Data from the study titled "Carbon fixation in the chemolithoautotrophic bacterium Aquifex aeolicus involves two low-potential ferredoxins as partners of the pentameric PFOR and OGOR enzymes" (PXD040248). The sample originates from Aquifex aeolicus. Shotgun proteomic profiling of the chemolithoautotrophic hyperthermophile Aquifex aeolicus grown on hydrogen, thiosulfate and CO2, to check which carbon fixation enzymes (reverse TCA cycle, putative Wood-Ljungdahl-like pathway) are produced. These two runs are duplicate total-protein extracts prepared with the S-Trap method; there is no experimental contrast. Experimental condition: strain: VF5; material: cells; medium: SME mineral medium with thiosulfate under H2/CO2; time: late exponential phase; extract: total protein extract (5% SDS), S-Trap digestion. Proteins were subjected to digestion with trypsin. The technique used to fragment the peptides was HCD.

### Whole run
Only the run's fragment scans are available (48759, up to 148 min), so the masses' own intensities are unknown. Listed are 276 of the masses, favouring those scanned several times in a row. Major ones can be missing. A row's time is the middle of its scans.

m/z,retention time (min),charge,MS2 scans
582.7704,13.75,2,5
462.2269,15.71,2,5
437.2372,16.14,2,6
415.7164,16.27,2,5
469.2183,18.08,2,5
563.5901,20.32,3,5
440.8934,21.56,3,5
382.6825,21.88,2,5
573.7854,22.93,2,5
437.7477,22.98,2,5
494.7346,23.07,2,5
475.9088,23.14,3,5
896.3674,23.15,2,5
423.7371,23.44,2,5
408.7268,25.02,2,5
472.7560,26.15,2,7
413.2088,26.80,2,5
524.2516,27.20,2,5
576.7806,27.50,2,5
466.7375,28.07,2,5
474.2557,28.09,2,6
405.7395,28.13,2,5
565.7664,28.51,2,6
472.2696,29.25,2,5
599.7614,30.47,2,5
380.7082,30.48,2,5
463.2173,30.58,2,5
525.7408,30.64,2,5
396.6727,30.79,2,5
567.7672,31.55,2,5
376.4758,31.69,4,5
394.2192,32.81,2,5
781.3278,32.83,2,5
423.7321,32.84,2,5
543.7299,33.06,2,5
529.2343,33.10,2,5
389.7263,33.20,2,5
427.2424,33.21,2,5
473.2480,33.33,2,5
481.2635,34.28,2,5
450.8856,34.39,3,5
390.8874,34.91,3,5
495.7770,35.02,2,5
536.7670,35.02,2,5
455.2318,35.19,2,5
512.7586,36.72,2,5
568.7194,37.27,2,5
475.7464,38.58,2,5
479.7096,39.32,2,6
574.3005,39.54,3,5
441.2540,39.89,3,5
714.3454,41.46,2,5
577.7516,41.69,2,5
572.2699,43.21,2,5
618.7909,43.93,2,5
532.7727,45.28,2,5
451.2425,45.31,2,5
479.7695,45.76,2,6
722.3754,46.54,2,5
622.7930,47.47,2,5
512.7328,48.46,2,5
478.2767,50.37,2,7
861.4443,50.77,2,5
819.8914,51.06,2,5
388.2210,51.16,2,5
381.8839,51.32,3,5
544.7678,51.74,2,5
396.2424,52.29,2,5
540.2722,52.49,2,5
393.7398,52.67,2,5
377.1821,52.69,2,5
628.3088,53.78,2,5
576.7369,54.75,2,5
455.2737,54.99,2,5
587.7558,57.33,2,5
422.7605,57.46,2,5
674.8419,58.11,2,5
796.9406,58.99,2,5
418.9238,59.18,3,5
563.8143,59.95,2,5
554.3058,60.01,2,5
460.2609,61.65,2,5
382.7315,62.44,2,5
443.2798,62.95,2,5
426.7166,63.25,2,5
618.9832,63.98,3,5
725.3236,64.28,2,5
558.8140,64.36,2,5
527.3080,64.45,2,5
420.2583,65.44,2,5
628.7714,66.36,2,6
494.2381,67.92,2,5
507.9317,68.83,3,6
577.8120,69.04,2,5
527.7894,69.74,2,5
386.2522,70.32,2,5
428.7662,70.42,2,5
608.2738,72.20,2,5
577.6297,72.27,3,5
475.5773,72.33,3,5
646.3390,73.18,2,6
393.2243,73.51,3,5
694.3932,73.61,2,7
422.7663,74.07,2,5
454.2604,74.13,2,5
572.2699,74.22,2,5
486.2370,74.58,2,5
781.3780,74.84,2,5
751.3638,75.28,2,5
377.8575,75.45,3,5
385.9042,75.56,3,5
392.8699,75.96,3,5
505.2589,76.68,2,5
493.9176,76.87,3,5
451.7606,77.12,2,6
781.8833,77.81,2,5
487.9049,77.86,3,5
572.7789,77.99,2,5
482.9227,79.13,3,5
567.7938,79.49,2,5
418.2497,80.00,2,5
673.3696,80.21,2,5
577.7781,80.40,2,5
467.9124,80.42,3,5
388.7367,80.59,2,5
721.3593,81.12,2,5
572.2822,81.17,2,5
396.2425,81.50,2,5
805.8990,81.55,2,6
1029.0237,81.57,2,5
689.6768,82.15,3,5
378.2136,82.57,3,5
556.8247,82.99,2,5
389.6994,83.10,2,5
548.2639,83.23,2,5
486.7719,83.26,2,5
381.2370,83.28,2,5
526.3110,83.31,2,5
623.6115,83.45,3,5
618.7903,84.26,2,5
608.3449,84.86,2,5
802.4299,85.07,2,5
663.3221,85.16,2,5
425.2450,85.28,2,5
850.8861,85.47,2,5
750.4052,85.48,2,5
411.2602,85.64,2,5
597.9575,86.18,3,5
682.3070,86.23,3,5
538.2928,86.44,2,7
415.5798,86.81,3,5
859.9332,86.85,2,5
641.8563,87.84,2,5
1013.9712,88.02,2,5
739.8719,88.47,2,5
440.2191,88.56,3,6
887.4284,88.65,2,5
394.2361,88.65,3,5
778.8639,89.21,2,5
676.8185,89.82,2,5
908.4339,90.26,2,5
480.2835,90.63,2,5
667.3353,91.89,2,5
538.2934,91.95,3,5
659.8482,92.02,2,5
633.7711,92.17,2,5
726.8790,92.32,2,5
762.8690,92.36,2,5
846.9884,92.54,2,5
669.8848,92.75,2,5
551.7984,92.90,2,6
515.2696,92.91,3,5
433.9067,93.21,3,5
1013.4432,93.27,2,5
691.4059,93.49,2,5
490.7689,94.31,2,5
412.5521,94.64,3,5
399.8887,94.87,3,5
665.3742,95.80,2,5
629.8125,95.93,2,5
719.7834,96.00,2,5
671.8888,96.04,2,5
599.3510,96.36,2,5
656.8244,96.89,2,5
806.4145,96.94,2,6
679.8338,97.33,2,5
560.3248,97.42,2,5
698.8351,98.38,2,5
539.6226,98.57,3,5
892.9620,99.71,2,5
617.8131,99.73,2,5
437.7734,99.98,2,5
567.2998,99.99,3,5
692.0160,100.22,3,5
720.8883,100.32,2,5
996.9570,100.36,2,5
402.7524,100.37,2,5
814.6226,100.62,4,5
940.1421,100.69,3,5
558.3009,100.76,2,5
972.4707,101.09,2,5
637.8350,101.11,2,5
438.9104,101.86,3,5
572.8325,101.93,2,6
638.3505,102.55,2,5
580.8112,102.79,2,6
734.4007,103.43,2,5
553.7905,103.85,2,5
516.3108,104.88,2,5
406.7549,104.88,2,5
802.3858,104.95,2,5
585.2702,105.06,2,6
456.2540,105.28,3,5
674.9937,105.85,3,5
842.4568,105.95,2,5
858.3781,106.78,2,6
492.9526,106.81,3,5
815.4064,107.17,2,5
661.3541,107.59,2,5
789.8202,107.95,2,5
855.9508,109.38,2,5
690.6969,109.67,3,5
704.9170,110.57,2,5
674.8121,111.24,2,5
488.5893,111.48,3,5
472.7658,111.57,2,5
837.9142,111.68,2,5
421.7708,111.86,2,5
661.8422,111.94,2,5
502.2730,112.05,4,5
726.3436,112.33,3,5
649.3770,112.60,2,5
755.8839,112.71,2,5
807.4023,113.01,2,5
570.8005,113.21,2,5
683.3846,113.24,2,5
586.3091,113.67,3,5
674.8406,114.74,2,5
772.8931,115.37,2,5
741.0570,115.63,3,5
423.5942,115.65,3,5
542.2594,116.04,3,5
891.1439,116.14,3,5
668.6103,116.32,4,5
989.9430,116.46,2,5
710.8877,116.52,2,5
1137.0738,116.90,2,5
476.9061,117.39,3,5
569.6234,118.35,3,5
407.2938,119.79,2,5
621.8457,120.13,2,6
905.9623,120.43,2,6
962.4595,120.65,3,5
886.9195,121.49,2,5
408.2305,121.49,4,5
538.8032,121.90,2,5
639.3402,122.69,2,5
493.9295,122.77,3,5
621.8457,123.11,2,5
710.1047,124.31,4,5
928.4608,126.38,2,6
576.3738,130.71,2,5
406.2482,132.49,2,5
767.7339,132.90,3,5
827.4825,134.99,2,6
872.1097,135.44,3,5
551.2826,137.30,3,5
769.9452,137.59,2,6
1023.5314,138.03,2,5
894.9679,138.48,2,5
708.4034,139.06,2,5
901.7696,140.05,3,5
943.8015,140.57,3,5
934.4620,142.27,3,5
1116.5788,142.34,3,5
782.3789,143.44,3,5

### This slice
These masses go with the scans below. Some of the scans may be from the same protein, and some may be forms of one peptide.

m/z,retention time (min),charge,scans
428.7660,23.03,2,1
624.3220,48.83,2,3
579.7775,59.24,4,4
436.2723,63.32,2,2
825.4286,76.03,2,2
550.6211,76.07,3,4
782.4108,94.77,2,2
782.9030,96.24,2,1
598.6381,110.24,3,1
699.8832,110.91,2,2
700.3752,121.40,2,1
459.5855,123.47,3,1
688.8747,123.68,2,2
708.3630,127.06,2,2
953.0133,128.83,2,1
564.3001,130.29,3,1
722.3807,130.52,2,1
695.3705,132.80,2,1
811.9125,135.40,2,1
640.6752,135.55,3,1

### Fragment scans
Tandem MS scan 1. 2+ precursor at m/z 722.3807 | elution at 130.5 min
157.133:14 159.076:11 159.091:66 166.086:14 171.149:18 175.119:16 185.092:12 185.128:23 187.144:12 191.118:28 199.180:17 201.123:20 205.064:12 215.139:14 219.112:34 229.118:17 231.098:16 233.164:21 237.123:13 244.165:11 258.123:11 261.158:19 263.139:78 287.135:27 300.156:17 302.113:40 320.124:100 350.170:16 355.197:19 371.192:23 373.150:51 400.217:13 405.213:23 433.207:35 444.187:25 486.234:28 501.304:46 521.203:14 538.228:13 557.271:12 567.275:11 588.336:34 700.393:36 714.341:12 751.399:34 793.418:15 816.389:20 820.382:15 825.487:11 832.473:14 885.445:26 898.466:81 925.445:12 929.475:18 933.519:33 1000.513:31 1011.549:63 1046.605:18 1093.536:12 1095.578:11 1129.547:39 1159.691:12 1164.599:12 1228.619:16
Labelled peaks: b3-H2O (302.11), b3 (320.12), int. PSAV (355.20), a4 (405.21), b4 (433.21), y5 (501.30), y6 (588.34), y7 (751.40), y8 (898.47), b8-H2O (925.45), y9 (1011.55)
ID: GDFIIFYSPSAVK
P(correct): 0.99
Protein: Uroporphyrinogen-III synthase (aq_1771, O67647)

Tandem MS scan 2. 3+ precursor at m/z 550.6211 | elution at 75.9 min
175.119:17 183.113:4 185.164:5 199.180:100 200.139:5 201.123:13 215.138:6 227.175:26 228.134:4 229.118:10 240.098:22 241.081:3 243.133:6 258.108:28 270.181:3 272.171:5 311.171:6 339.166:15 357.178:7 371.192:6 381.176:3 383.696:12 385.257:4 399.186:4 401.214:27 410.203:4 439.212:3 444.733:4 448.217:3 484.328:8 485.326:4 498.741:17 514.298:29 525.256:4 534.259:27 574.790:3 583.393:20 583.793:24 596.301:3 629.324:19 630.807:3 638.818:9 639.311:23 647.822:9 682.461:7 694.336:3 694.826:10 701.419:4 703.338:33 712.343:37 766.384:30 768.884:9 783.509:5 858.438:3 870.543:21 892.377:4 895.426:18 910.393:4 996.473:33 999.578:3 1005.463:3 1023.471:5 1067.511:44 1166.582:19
Labelled peaks: y1 (175.12), a2 (199.18), int. QV-CO (200.14), int. IE-CO (215.14), b2 (227.18), int. QV (228.13), int. EQ-H2O (240.10), int. IE (243.13), int. EQ (258.11), int. EQV-H2O (339.17), int. EQV (357.18), int. IEQ (371.19), y6^2 (383.70), y3 (401.21), y7-H2O^2 (439.21), y7^2 (448.22), y8^2 (498.74), y4 (514.30), y9-H2O^2 (525.26), y9^2 (534.26), y10-H2O^2 (574.79), y10^2 (583.79), y5 (629.32), y11-H2O^2 (638.82), y11-NH3^2 (639.31), y11^2 (647.82), y12-H2O^2 (703.34), y12^2 (712.34), y6 (766.38), y13^2 (768.88), y7 (895.43), y8 (996.47), y9 (1067.51), y10 (1166.58)
ID: LIEQVATEHDLPER
P(correct): 0.99
Protein: Transcription termination/antitermination protein NusA (nusA, O66618)
Probable co-eluting peptide: VESTVVVIPR, 2+, precursor 549.83. Ions: b2 (229.12), y2 (272.17), y3 (385.26), y5 (583.39), y6 (682.46), y7 (783.51), y8 (870.54), y9 (999.58)

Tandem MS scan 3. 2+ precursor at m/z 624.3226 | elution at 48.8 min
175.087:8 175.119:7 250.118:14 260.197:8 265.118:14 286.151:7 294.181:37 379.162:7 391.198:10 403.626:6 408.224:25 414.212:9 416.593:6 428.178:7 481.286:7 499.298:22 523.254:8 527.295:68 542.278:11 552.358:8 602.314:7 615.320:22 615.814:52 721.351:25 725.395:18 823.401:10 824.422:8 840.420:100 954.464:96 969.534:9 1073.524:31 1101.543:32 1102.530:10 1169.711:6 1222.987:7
Labelled peaks: b2 (286.15), y2 (294.18), y3-NH3 (391.20), y3 (408.22), b3 (414.21), int. PTDN (428.18), a4 (499.30), y4 (523.25), b4 (527.30), precursor-H2O^2 (615.32), precursor-NH3^2 (615.81), y6 (721.35), b6 (725.40), b7-NH3 (823.40), b7 (840.42), b8 (954.46), y9-H2O (1073.52), b9 (1101.54)
ID: REQLPTDNFK
P(correct): 0.99
Protein: Transcription termination/antitermination protein NusA (nusA, O66618)

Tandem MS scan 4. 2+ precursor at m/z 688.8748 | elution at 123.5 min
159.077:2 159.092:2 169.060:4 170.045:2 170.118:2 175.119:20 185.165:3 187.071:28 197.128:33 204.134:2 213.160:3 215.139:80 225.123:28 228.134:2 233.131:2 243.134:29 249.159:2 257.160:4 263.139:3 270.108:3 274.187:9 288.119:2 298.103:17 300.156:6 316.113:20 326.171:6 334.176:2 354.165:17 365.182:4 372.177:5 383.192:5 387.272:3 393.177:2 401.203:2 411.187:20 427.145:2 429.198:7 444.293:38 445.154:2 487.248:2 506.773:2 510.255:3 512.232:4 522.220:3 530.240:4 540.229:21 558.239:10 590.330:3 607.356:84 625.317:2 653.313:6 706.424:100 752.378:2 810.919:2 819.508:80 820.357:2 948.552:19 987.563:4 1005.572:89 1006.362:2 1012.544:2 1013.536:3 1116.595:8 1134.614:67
Labelled peaks: int. EG-CO (159.08), int. EG-H2O (169.06), y1 (175.12), int. IV-CO (185.17), int. EG (187.07), int. IV (213.16), a2 (215.14), b2-H2O (225.12), b2 (243.13), y2-NH3 (257.16), int. VY (263.14), y2 (274.19), int. EGE-H2O (298.10), int. LEG (300.16), int. EGE (316.11), int. YGI (334.18), b3-H2O (354.17), b3 (372.18), y3 (387.27), a4 (401.20), b4-H2O (411.19), b4 (429.20), y4 (444.29), b5-H2O (540.23), b5 (558.24), y5-NH3 (590.33), y5 (607.36), b6-H2O (653.31), y6 (706.42), b7-H2O (752.38), y7 (819.51), y8 (948.55), y9-H2O (987.56), y9 (1005.57), y10-H2O (1116.60), y10 (1134.61)
ID: ELEGEIVYGIVR
P(correct): 0.99
Protein: Transcription termination/antitermination protein NusA (nusA, O66618)

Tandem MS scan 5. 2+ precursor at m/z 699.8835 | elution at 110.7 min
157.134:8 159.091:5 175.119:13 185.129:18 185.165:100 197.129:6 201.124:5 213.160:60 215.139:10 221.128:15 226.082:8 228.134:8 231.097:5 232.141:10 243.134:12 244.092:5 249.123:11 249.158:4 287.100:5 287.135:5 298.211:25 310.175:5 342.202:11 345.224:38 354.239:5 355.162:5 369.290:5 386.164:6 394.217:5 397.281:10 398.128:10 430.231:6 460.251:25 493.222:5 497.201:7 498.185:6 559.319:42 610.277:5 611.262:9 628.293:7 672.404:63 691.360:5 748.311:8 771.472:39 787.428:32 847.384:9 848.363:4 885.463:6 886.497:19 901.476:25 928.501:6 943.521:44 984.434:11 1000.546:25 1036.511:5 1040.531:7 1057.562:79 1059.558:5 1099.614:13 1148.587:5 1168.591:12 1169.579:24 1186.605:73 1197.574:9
Labelled peaks: y1 (175.12), a2 (185.17), b2 (213.16), int. LE-CO (215.14), int. EN-H2O (226.08), y2 (232.14), int. LE (243.13), int. EN (244.09), int. NGD (287.10), b3 (342.20), y3 (345.22), int. NGDV (386.16), y4 (460.25), y5 (559.32), b6-H2O (610.28), b6-NH3 (611.26), b6 (628.29), y6 (672.40), y7 (771.47), y8 (886.50), y9 (943.52), y10-NH3 (1040.53), y10 (1057.56), y11-H2O (1168.59), y11-NH3 (1169.58), y11 (1186.61)
ID: VLENGDVIVDLGR
P(correct): 0.99
Protein: Transcription termination/antitermination protein NusA (nusA, O66618)
Probable co-eluting peptide: ALIVVNPEVSSIR, 2+, precursor 698.91. Ions: b2 (185.13), b3 (298.21), b4 (397.28), y7 (787.43), y8 (901.48), y9 (1000.55), y10 (1099.61)

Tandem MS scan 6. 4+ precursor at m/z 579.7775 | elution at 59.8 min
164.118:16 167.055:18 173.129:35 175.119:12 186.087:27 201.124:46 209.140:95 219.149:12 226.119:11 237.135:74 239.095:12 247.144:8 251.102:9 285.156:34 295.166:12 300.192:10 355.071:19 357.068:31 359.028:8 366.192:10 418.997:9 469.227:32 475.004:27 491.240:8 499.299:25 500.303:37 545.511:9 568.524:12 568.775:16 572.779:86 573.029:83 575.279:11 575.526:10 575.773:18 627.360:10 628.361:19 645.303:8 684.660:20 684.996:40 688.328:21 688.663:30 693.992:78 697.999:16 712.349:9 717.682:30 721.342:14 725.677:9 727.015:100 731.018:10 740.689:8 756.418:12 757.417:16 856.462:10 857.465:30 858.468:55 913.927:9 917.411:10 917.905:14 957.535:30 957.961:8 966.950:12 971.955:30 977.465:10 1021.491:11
Labelled peaks: no ion series assigned
ID: unidentified

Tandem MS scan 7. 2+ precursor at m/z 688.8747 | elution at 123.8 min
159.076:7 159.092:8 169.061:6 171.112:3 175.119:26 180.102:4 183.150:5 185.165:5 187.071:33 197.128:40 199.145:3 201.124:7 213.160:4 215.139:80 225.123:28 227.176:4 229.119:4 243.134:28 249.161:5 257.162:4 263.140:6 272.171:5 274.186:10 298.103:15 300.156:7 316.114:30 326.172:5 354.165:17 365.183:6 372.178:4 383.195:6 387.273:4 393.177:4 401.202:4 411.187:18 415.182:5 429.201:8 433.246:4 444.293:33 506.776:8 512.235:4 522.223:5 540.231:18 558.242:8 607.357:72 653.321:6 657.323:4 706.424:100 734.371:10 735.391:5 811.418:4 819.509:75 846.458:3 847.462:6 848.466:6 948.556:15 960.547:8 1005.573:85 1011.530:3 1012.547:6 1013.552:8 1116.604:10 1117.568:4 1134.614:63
Same precursor as scan 4 and at about the same time. Shared peaks include that scan's y3, y4, y5, y6, y7, y8, y9 and y10.
Labelled peaks: int. EG-CO (159.08), int. EG-H2O (169.06), int. GI (171.11), y1 (175.12), int. IV-CO (185.17), int. EG (187.07), int. IV (213.16), a2 (215.14), b2-H2O (225.12), b2 (243.13), y2-NH3 (257.16), int. VY (263.14), y2 (274.19), int. EGE-H2O (298.10), int. LEG (300.16), int. EGE (316.11), b3-H2O (354.17), b3 (372.18), y3 (387.27), a4 (401.20), b4-H2O (411.19), b4 (429.20), int. IVYG (433.25), y4 (444.29), b5-H2O (540.23), b5 (558.24), y5 (607.36), b6-H2O (653.32), y6 (706.42), y7 (819.51), y8 (948.56), y9 (1005.57), y10-H2O (1116.60), y10 (1134.61)
ID: ELEGEIVYGIVR
P(correct): 0.99
Protein: Transcription termination/antitermination protein NusA (nusA, O66618)

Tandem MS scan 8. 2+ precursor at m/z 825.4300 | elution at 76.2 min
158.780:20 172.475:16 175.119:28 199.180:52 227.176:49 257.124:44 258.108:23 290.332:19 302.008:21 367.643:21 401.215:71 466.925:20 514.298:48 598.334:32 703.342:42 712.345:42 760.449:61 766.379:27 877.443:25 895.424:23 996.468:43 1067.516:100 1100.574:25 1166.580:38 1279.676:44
The same neutral mass as scan 2, in a different charge state and at about the same time. The peaks in common include scan 2's y3, y4, y6, y7, y8, y9, y10 and y12^2.
Labelled peaks: y1 (175.12), a2 (199.18), b2 (227.18), int. EQ (258.11), y3 (401.22), y4 (514.30), y12-H2O^2 (703.34), y12^2 (712.35), y6 (766.38), y7 (895.42), y8 (996.47), y9 (1067.52), y10 (1166.58)
ID: LIEQVATEHDLPER
P(correct): 0.99
Protein: Transcription termination/antitermination protein NusA (nusA, O66618)

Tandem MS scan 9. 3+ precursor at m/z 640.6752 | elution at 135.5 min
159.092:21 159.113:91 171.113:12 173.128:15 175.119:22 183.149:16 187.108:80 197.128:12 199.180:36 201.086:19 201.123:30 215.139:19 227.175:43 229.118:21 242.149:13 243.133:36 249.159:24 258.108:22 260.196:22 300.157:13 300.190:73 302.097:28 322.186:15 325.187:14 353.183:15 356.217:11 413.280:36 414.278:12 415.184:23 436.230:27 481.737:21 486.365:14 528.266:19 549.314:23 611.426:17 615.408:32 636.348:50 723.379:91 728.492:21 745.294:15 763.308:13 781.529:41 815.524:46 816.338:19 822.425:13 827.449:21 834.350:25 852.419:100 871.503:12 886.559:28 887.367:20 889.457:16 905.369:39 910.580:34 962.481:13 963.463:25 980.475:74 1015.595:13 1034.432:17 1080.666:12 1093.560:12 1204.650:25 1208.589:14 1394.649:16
Labelled peaks: a2 (159.11), int. SL-CO (173.13), y1 (175.12), b2 (187.11), int. LL-CO (199.18), int. SL (201.12), int. LL (227.18), int. ID (229.12), int. IQ (242.15), int. QE (258.11), int. IDA (300.16), b3 (300.19), int. DAD (302.10), y2 (322.19), y6-H2O^2 (353.18), b4 (413.28), int. IDAD (415.18), y3 (436.23), y8-H2O^2 (481.74), y4 (549.31), y5 (636.35), y6 (723.38), b8 (827.45), y7 (852.42), y8-NH3 (963.46), y8 (980.48), y9 (1093.56), y10 (1208.59), y12 (1394.65)
ID: SVLLIDADIQESSLNFR
P(correct): 0.99
Protein: CobQ/CobB/MinD/ParA nucleotide binding domain-containing protein (aq_aa35, O66424)
Probable co-eluting peptide: EGYHFEAAEASLELLIK, 3+, precursor 640.66. Ions: y2 (260.20), y4 (486.37), y5 (615.41), y6 (728.49), b6 (763.31), y7 (815.52), y8 (886.56), y9 (1015.60)

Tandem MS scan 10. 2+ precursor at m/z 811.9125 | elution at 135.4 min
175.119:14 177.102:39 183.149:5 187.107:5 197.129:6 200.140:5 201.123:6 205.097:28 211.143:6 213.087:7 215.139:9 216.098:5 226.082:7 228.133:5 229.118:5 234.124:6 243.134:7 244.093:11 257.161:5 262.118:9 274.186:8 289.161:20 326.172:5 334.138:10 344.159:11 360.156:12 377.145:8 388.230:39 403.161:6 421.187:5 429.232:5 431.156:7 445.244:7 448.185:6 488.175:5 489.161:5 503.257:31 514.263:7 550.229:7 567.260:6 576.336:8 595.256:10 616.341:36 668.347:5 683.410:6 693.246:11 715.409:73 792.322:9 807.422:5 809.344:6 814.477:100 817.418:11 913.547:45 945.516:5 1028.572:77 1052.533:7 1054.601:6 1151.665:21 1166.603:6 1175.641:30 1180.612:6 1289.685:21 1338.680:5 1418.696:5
Labelled peaks: y1 (175.12), a2 (177.10), int. ID-CO (201.12), b2 (205.10), int. EN-CO (216.10), int. EN-H2O (226.08), int. ID (229.12), int. NF-CO (234.12), int. EN (244.09), int. NF (262.12), y3 (289.16), b3 (334.14), int. NFD (377.15), y4 (388.23), b4-NH3 (431.16), b4 (448.19), y5 (503.26), b5 (595.26), y6 (616.34), b6-NH3 (693.25), y7 (715.41), b7-NH3 (792.32), b7 (809.34), y8 (814.48), y9 (913.55), y10 (1028.57), y11 (1175.64), y12 (1289.69)
ID: GFENFDVVVIDVGGR
P(correct): 0.99
Protein: CobQ/CobB/MinD/ParA nucleotide binding domain-containing protein (aq_aa35, O66424)

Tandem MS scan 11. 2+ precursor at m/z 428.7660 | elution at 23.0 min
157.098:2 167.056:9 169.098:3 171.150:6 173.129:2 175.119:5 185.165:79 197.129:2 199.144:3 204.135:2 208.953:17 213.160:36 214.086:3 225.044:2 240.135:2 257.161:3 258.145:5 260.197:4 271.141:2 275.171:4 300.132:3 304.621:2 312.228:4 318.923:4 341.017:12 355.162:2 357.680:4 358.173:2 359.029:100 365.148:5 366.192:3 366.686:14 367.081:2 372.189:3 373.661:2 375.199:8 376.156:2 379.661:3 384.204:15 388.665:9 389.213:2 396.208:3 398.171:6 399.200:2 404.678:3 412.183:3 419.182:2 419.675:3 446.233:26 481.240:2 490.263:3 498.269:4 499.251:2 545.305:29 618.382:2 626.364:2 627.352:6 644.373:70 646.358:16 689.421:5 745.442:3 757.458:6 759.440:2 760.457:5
Labelled peaks: int. VG (157.10), int. VV-CO (171.15), a2 (185.17), int. VV (199.14), b2 (213.16), y2-H2O (257.16), y2-NH3 (258.15), int. VGN (271.14), y2 (275.17), int. GNQ (300.13), b3 (312.23), y3-NH3 (372.19), y3 (389.21), int. VGNQ (399.20), y4 (446.23), y5 (545.31), y6-NH3 (627.35), y6 (644.37), y7 (757.46)
ID: VIVVGNQK
P(correct): 0.99
Protein: CobQ/CobB/MinD/ParA nucleotide binding domain-containing protein (aq_aa35, O66424)

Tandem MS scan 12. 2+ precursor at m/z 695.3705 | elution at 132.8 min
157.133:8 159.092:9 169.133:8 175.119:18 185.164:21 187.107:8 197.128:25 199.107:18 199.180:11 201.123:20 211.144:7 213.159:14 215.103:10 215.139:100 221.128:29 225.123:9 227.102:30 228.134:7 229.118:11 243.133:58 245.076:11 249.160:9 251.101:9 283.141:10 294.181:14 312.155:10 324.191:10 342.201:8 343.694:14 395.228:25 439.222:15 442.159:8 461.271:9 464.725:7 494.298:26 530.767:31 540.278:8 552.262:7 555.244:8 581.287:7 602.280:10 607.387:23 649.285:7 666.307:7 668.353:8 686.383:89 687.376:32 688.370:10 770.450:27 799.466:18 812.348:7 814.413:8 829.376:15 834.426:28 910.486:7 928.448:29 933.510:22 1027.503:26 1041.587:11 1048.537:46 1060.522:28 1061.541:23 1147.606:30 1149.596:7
Labelled peaks: a2 (215.14), b2-H2O (225.12), b2 (243.13), y2 (294.18), b3-H2O (324.19), b3 (342.20), y3 (395.23), b4-H2O (439.22), int. DYY (442.16), y4 (494.30), int. DYYI (555.24), b5-H2O (602.28), y5 (607.39), y6 (770.45), y7 (933.51), y8 (1048.54), y9 (1147.61)
ID: ELVDYYIVTFK
P(correct): 0.99
Protein: Uncharacterized protein aq_194 (aq_194, O66575)

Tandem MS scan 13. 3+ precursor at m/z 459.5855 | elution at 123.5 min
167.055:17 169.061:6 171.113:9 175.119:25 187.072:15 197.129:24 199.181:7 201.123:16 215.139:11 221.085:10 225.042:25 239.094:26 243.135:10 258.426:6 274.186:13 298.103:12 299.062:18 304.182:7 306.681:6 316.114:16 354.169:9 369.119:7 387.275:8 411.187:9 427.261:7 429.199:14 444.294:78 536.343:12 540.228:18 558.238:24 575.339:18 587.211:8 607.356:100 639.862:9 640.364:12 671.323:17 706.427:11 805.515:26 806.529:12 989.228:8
The same neutral mass as scan 7, in a different charge state and at about the same time. The peaks in common include that scan's b4, b5, y1, y2, y3, y4, y5 and y6.
Labelled peaks: int. EG-H2O (169.06), int. GI (171.11), y1 (175.12), int. EG (187.07), a2 (215.14), b2 (243.14), y2 (274.19), int. EGE-H2O (298.10), y5^2 (304.18), int. EGE (316.11), b3-H2O (354.17), y3 (387.28), b4-H2O (411.19), y4-NH3 (427.26), b4 (429.20), y4 (444.29), b5-H2O (540.23), b5 (558.24), y5 (607.36), b6 (671.32), y6 (706.43)
ID: ELEGEIVYGIVR
P(correct): 0.99
Protein: Transcription termination/antitermination protein NusA (nusA, O66618)

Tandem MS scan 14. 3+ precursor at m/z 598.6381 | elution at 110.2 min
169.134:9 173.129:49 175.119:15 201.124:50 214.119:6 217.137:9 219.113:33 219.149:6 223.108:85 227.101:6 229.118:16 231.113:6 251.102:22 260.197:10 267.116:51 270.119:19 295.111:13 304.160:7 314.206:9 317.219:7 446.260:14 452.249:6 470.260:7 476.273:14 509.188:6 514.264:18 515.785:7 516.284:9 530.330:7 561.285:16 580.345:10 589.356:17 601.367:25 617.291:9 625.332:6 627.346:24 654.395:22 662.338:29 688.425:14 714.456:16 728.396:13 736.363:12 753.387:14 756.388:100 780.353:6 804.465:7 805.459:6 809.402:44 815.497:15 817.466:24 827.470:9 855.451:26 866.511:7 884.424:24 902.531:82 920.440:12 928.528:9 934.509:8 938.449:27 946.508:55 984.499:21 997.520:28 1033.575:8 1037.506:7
Labelled peaks: y2 (260.20), y3 (317.22), y4 (446.26), b4 (514.26), y5 (561.29), b5 (627.35), y6 (662.34), a6 (728.40), b6 (756.39), y7 (809.40), b7 (855.45), y8-H2O (920.44), y8 (938.45), b8 (984.50), y9 (1037.51)
ID: IRDELEVEFTDEGIK at M+1
P(correct): 0.99
Protein: Transcription termination/antitermination protein NusA (nusA, O66618)

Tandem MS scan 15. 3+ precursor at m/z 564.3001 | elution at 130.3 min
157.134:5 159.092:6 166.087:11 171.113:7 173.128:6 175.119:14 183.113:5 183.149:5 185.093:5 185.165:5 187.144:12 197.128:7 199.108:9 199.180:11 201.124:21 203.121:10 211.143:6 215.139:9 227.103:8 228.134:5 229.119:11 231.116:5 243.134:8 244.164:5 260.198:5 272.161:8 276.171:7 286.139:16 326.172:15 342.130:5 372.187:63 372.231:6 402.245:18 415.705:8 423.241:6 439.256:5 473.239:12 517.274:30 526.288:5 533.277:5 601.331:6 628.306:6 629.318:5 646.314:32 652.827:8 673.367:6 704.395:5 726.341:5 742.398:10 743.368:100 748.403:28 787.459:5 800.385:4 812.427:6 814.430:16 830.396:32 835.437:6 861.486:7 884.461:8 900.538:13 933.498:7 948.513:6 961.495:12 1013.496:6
Labelled peaks: int. IS-CO (173.13), y1 (175.12), int. IS-H2O (183.11), int. PL-CO (183.15), int. SP (185.09), int. PE-CO (199.11), int. IS (201.12), b3-H2O^2 (203.12), int. PL (211.14), int. PE (227.10), int. LN (228.13), int. LD (229.12), b2 (276.17), int. PLD (326.17), int. PED (342.13), y6^2 (372.19), y3 (402.25), y7^2 (415.71), b3 (423.24), int. PLDI (439.26), int. FPLD (473.24), y4 (517.27), int. PLDIS (526.29), y5-H2O (628.31), y5 (646.31), y6-NH3 (726.34), y6 (743.37), b6 (748.40), y7 (830.40), b7 (861.49), b8 (948.51)
ID: FKFPLDISPEDLNR
P(correct): 0.99
Protein: Transcription termination/antitermination protein NusA (nusA, O66618)

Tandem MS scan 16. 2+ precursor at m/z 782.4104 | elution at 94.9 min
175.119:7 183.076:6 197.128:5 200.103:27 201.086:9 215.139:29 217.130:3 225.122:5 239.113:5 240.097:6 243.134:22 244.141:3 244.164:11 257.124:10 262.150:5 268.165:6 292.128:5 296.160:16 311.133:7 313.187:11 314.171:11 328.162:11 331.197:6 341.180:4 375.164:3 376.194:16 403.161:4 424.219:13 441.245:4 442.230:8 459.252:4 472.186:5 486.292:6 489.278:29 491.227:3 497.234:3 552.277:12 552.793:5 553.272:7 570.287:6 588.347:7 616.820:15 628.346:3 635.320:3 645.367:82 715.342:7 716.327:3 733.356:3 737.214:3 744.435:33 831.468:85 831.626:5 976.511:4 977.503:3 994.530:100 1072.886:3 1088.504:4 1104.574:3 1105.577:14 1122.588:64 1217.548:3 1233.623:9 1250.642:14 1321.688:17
Labelled peaks: y1 (175.12), int. AQ (200.10), a2 (215.14), b2-H2O (225.12), b2 (243.13), y2-H2O (244.14), int. QQ (257.12), y2 (262.15), int. QY (292.13), b3-H2O (296.16), int. LAQ (313.19), b3 (314.17), int. AQQ (328.16), y3 (376.19), b4-H2O (424.22), int. LAQQ (441.25), b4 (442.23), y4 (489.28), int. AQQY (491.23), b5-H2O (552.28), y10-H2O^2 (552.79), b5 (570.29), y5 (588.35), y11-H2O^2 (616.82), y6-NH3 (628.35), y6 (645.37), b6-H2O (715.34), b6-NH3 (716.33), b6 (733.36), y7 (744.44), y8 (831.47), y9-H2O (976.51), y9-NH3 (977.50), y9 (994.53), y10-H2O (1104.57), y10 (1122.59), y11-NH3 (1233.62), y11 (1250.64), y12 (1321.69)
ID: ELAQQYSVGVLNSR
P(correct): 0.99
Protein: CobQ/CobB/MinD/ParA nucleotide binding domain-containing protein (aq_aa35, O66424)

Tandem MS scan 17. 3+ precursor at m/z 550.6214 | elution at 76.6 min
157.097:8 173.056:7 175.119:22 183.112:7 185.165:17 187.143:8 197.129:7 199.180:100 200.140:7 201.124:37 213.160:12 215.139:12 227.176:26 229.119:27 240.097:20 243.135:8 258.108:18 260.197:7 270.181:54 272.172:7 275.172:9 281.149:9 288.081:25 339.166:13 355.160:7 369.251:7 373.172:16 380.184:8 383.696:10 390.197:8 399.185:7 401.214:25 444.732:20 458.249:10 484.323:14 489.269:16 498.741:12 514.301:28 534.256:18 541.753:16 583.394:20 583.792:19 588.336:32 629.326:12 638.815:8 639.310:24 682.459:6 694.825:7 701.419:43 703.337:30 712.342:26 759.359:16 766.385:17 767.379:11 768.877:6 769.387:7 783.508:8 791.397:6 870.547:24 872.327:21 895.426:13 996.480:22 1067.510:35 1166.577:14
The same precursor as scan 2. Shared peaks include that scan's y8, y8^2, y9, y9^2, y10, y10^2, y12^2 and y13^2.
Labelled peaks: y1 (175.12), a2 (199.18), int. DL-CO (201.12), int. IE-CO (215.14), b2 (227.18), int. DL (229.12), int. EQ-H2O (240.10), int. IE (243.14), int. EQ (258.11), y6^2 (383.70), y3 (401.21), y8^2 (498.74), y4 (514.30), y9^2 (534.26), y10^2 (583.79), y5 (629.33), y11-H2O^2 (638.82), y11-NH3^2 (639.31), y12-H2O^2 (703.34), y12^2 (712.34), y6 (766.39), y13^2 (768.88), y7 (895.43), y8 (996.48), y9 (1067.51), y10 (1166.58)
ID: LIEQVATEHDLPER
P(correct): 0.99
Protein: Transcription termination/antitermination protein NusA (nusA, O66618)

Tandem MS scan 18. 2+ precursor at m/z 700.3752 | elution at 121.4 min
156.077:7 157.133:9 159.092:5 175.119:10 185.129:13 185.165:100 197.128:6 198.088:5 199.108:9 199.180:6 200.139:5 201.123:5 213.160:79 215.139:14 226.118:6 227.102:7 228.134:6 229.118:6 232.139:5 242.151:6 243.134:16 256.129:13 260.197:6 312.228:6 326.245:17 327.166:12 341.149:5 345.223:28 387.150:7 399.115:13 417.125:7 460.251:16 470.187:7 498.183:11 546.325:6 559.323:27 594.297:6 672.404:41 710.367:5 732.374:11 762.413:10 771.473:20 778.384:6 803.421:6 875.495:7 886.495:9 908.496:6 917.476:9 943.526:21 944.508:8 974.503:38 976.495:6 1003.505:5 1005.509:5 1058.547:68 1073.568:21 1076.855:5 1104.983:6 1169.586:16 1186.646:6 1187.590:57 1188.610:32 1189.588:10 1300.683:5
Relative to scan 5, this peptide measures about 0.98 Da heavier. The peaks in common include scan 5's y2, y3, y4, y5, y6, y7, y8 and y9. Moved by the same mass: scan 5's y10 to 1058.55, y11 to 1187.59.
Labelled peaks: y1 (175.12), a2 (185.17), int. DL-CO (201.12), b2 (213.16), int. LE-CO (215.14), int. DL (229.12), y2 (232.14), int. LE (243.13), int. VIV (312.23), y3 (345.22), int. N(deam)GDV (387.15), int. EN(deam)GD (417.13), y4 (460.25), y5 (559.32), y11^2 (594.30), y6 (672.40), y7 (771.47), y8 (886.50), y9 (943.53), y10 (1058.55), y11-H2O (1169.59), y11 (1187.59), y12 (1300.68)
ID: VLEN(deam)GDVIVDLGR
P(correct): 0.99
Protein: Transcription termination/antitermination protein NusA (nusA, O66618)

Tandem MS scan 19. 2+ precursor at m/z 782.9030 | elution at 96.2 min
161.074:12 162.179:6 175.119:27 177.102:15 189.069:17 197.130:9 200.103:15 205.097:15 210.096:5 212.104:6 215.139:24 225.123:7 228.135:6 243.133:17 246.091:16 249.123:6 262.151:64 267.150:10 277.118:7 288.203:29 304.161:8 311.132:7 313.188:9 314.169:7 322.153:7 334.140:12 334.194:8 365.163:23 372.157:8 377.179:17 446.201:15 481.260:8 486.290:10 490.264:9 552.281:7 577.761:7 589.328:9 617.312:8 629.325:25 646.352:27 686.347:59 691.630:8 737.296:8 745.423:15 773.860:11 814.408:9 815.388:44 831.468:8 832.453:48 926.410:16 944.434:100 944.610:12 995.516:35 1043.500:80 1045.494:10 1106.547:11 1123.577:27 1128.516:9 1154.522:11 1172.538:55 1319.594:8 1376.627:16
Relative to scan 16, this peptide measures about 0.99 Da heavier. Shared peaks include scan 16's b2, b3, y1 and y2. Moved by the same mass: scan 16's y3 to 377.18, y4 to 490.26, y5 to 589.33, y6 to 646.35, y7 to 745.42.
Labelled peaks: y1 (175.12), a2 (215.14), b2-H2O (225.12), b2 (243.13), y2 (262.15), int. LAQ (313.19), b3 (314.17), y3 (377.18), y4 (490.26), b5-H2O (552.28), y5 (589.33), y11-H2O^2 (617.31), y6-NH3 (629.33), y6 (646.35), y7 (745.42), y8 (832.45), y9 (995.52), y10-NH3 (1106.55), y10 (1123.58)
ID: ELAQQYSVGVLN(deam)SR
P(correct): 0.99
Protein: CobQ/CobB/MinD/ParA nucleotide binding domain-containing protein (aq_aa35, O66424)

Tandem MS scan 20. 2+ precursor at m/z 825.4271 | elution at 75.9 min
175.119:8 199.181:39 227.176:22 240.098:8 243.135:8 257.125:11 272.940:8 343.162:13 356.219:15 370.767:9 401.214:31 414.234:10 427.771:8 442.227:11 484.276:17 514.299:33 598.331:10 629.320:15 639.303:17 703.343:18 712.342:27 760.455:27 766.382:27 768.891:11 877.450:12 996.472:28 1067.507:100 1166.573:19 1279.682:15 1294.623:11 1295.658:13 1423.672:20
Same neutral mass as scan 2, at another charge and at about the same time. The peaks in common include scan 2's y4, y5, y6, y8, y9, y10, y12^2 and y13^2.
Labelled peaks: y1 (175.12), a2 (199.18), b2 (227.18), int. IE (243.14), b3 (356.22), y3 (401.21), b4 (484.28), y4 (514.30), y5 (629.32), y11-NH3^2 (639.30), y12-H2O^2 (703.34), y12^2 (712.34), y6 (766.38), y13^2 (768.89), y8 (996.47), y9 (1067.51), y10 (1166.57), y11 (1294.62), y12 (1423.67)
ID: LIEQVATEHDLPER
P(correct): 0.99
Protein: Transcription termination/antitermination protein NusA (nusA, O66618)

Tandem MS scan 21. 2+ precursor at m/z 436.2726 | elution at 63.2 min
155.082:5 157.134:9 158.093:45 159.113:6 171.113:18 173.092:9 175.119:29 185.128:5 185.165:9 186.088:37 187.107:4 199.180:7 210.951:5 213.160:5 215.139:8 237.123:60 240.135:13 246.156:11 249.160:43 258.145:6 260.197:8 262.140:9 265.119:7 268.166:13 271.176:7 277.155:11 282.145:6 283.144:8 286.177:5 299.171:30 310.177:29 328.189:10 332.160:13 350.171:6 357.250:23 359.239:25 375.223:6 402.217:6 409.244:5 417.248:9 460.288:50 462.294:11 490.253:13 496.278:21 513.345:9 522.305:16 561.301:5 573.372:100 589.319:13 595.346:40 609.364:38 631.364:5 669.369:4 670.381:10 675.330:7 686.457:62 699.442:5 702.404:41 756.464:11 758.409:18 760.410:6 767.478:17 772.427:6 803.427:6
Labelled peaks: a2 (158.09), y1 (175.12), b2 (186.09), int. ITA-H2O (268.17), a3 (271.18), b3-NH3 (282.15), int. ITA (286.18), b3 (299.17), y3 (359.24), y4 (460.29), b5-NH3 (496.28), y5 (573.37), y6 (686.46)
ID: NAIITAIR
P(correct): 0.99
Protein: Transcription termination/antitermination protein NusA (nusA, O66618)

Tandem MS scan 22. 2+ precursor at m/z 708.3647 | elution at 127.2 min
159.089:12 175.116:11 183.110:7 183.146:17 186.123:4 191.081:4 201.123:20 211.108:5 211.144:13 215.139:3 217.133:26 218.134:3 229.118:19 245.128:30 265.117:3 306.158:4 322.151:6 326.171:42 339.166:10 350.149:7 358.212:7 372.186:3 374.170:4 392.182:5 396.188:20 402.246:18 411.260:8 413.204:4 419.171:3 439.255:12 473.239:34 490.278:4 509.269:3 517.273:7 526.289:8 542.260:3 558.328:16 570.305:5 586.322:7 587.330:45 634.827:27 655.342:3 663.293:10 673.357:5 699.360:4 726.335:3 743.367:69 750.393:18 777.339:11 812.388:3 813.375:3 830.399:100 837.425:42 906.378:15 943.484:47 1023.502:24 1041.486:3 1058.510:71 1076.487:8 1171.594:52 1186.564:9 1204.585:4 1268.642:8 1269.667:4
Relative to scan 15, the neutral mass is about 275.16 Da lighter. The peaks in common include that scan's y1, y3, y4, y6, y6^2 and y7. Moved by the same mass: scan 15's b6 to 473.24 (b4 here), b7 to 586.32 (b5 here), b8 to 673.36 (b6 here).
Labelled peaks: y1 (175.12), int. IS (201.12), int. PL (211.14), a2 (217.13), int. LD (229.12), b2 (245.13), int. PLD (326.17), b3 (358.21), y6^2 (372.19), y3 (402.25), int. DISP (413.20), int. PLDI (439.26), b4 (473.24), y4 (517.27), int. PLDIS (526.29), a5 (558.33), b5 (586.32), y11^2 (634.83), b6-H2O (655.34), b6 (673.36), precursor-H2O^2 (699.36), y6-NH3 (726.34), y6 (743.37), y7-H2O (812.39), y7-NH3 (813.38), y7 (830.40), y8 (943.48), y9-NH3 (1041.49), y9 (1058.51), y10 (1171.59), y11 (1268.64)
ID: FPLDISPEDLNR
P(correct): 0.99
Protein: Transcription termination/antitermination protein NusA (nusA, O66618)

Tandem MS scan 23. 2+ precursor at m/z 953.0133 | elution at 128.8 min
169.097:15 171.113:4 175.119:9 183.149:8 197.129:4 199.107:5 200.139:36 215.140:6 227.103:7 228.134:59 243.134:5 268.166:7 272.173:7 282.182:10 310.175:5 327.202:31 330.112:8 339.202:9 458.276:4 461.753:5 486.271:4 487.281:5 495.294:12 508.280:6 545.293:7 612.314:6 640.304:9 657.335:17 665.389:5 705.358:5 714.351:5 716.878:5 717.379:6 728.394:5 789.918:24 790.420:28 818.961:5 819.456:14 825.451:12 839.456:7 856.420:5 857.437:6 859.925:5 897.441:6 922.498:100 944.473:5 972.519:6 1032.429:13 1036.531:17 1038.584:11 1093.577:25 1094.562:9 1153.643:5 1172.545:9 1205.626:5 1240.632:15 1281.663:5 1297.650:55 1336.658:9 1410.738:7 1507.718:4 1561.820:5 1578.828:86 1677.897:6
Labelled peaks: int. PA (169.10), int. IG (171.11), y1 (175.12), int. VP (197.13), int. PE-CO (199.11), a2 (200.14), int. PE (227.10), b2 (228.13), int. VPA (268.17), int. PAI (282.18), b3-NH3 (310.18), b3 (327.20), int. PAIG (339.20), int. PAIGF (486.27), b5 (495.29), y6 (728.39), y15^2 (789.92), y15^2 isotope (790.42), y7 (825.45), y16^2 (839.46), y8 (922.50), y11 (1240.63), y12 (1297.65), y13 (1410.74), y15 (1578.83), y16 (1677.90)
ID: NIVPAIGFGNPPPEVVER
P(correct): 0.99
Protein: Uncharacterized protein aq_194 (aq_194, O66575)

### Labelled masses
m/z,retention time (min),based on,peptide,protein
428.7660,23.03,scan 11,VIVVGNQK,CobQ/CobB/MinD/ParA nucleotide binding domain-containing protein (O66424)
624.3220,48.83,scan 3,REQLPTDNFK,nusA
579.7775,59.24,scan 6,unknown,-
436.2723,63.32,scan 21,NAIITAIR,nusA
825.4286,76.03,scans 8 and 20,LIEQVATEHDLPER,nusA
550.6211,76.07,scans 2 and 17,LIEQVATEHDLPER,nusA
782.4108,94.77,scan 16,ELAQQYSVGVLNSR,CobQ/CobB/MinD/ParA nucleotide binding domain-containing protein (O66424)
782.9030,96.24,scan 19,ELAQQYSVGVLN(deam)SR,CobQ/CobB/MinD/ParA nucleotide binding domain-containing protein (O66424)
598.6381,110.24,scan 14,IRDELEVEFTDEGIK at M+1,nusA
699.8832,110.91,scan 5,VLENGDVIVDLGR,nusA
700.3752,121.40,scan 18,VLEN(deam)GDVIVDLGR,nusA
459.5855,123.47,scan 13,ELEGEIVYGIVR,nusA
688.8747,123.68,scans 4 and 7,ELEGEIVYGIVR,nusA
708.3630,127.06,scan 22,FPLDISPEDLNR,nusA
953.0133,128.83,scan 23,NIVPAIGFGNPPPEVVER,aq_194
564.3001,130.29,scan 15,FKFPLDISPEDLNR,nusA
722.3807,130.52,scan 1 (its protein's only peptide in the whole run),GDFIIFYSPSAVK,Uroporphyrinogen-III synthase (O67647) (rests on one peptide)
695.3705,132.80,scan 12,ELVDYYIVTFK,aq_194
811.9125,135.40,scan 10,GFENFDVVVIDVGGR,CobQ/CobB/MinD/ParA nucleotide binding domain-containing protein (O66424)
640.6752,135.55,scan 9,SVLLIDADIQESSLNFR,CobQ/CobB/MinD/ParA nucleotide binding domain-containing protein (O66424)

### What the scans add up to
- Scans 2, 3, 4, 5, 7, 8, 13, 14, 15, 17, 18, 20, 21 and 22: 8 peptides of Transcription termination/antitermination protein NusA (nusA, O66618). These scans cover residues 9-22, 30-37, 42-56, 68-81, 109-120, 122-134 and 142-151 of its 337 residues.
- Scans 9, 10, 11, 16 and 19: 4 peptides of CobQ/CobB/MinD/ParA nucleotide binding domain-containing protein (aq_aa35, O66424). These scans cover residues 3-10, 32-48, 72-86 and 157-170 of its 213 residues.
- Scans 12 and 23: 2 peptides of Uncharacterized protein aq_194 (aq_194, O66575). These scans cover residues 14-24 and 95-112 of its 154 residues.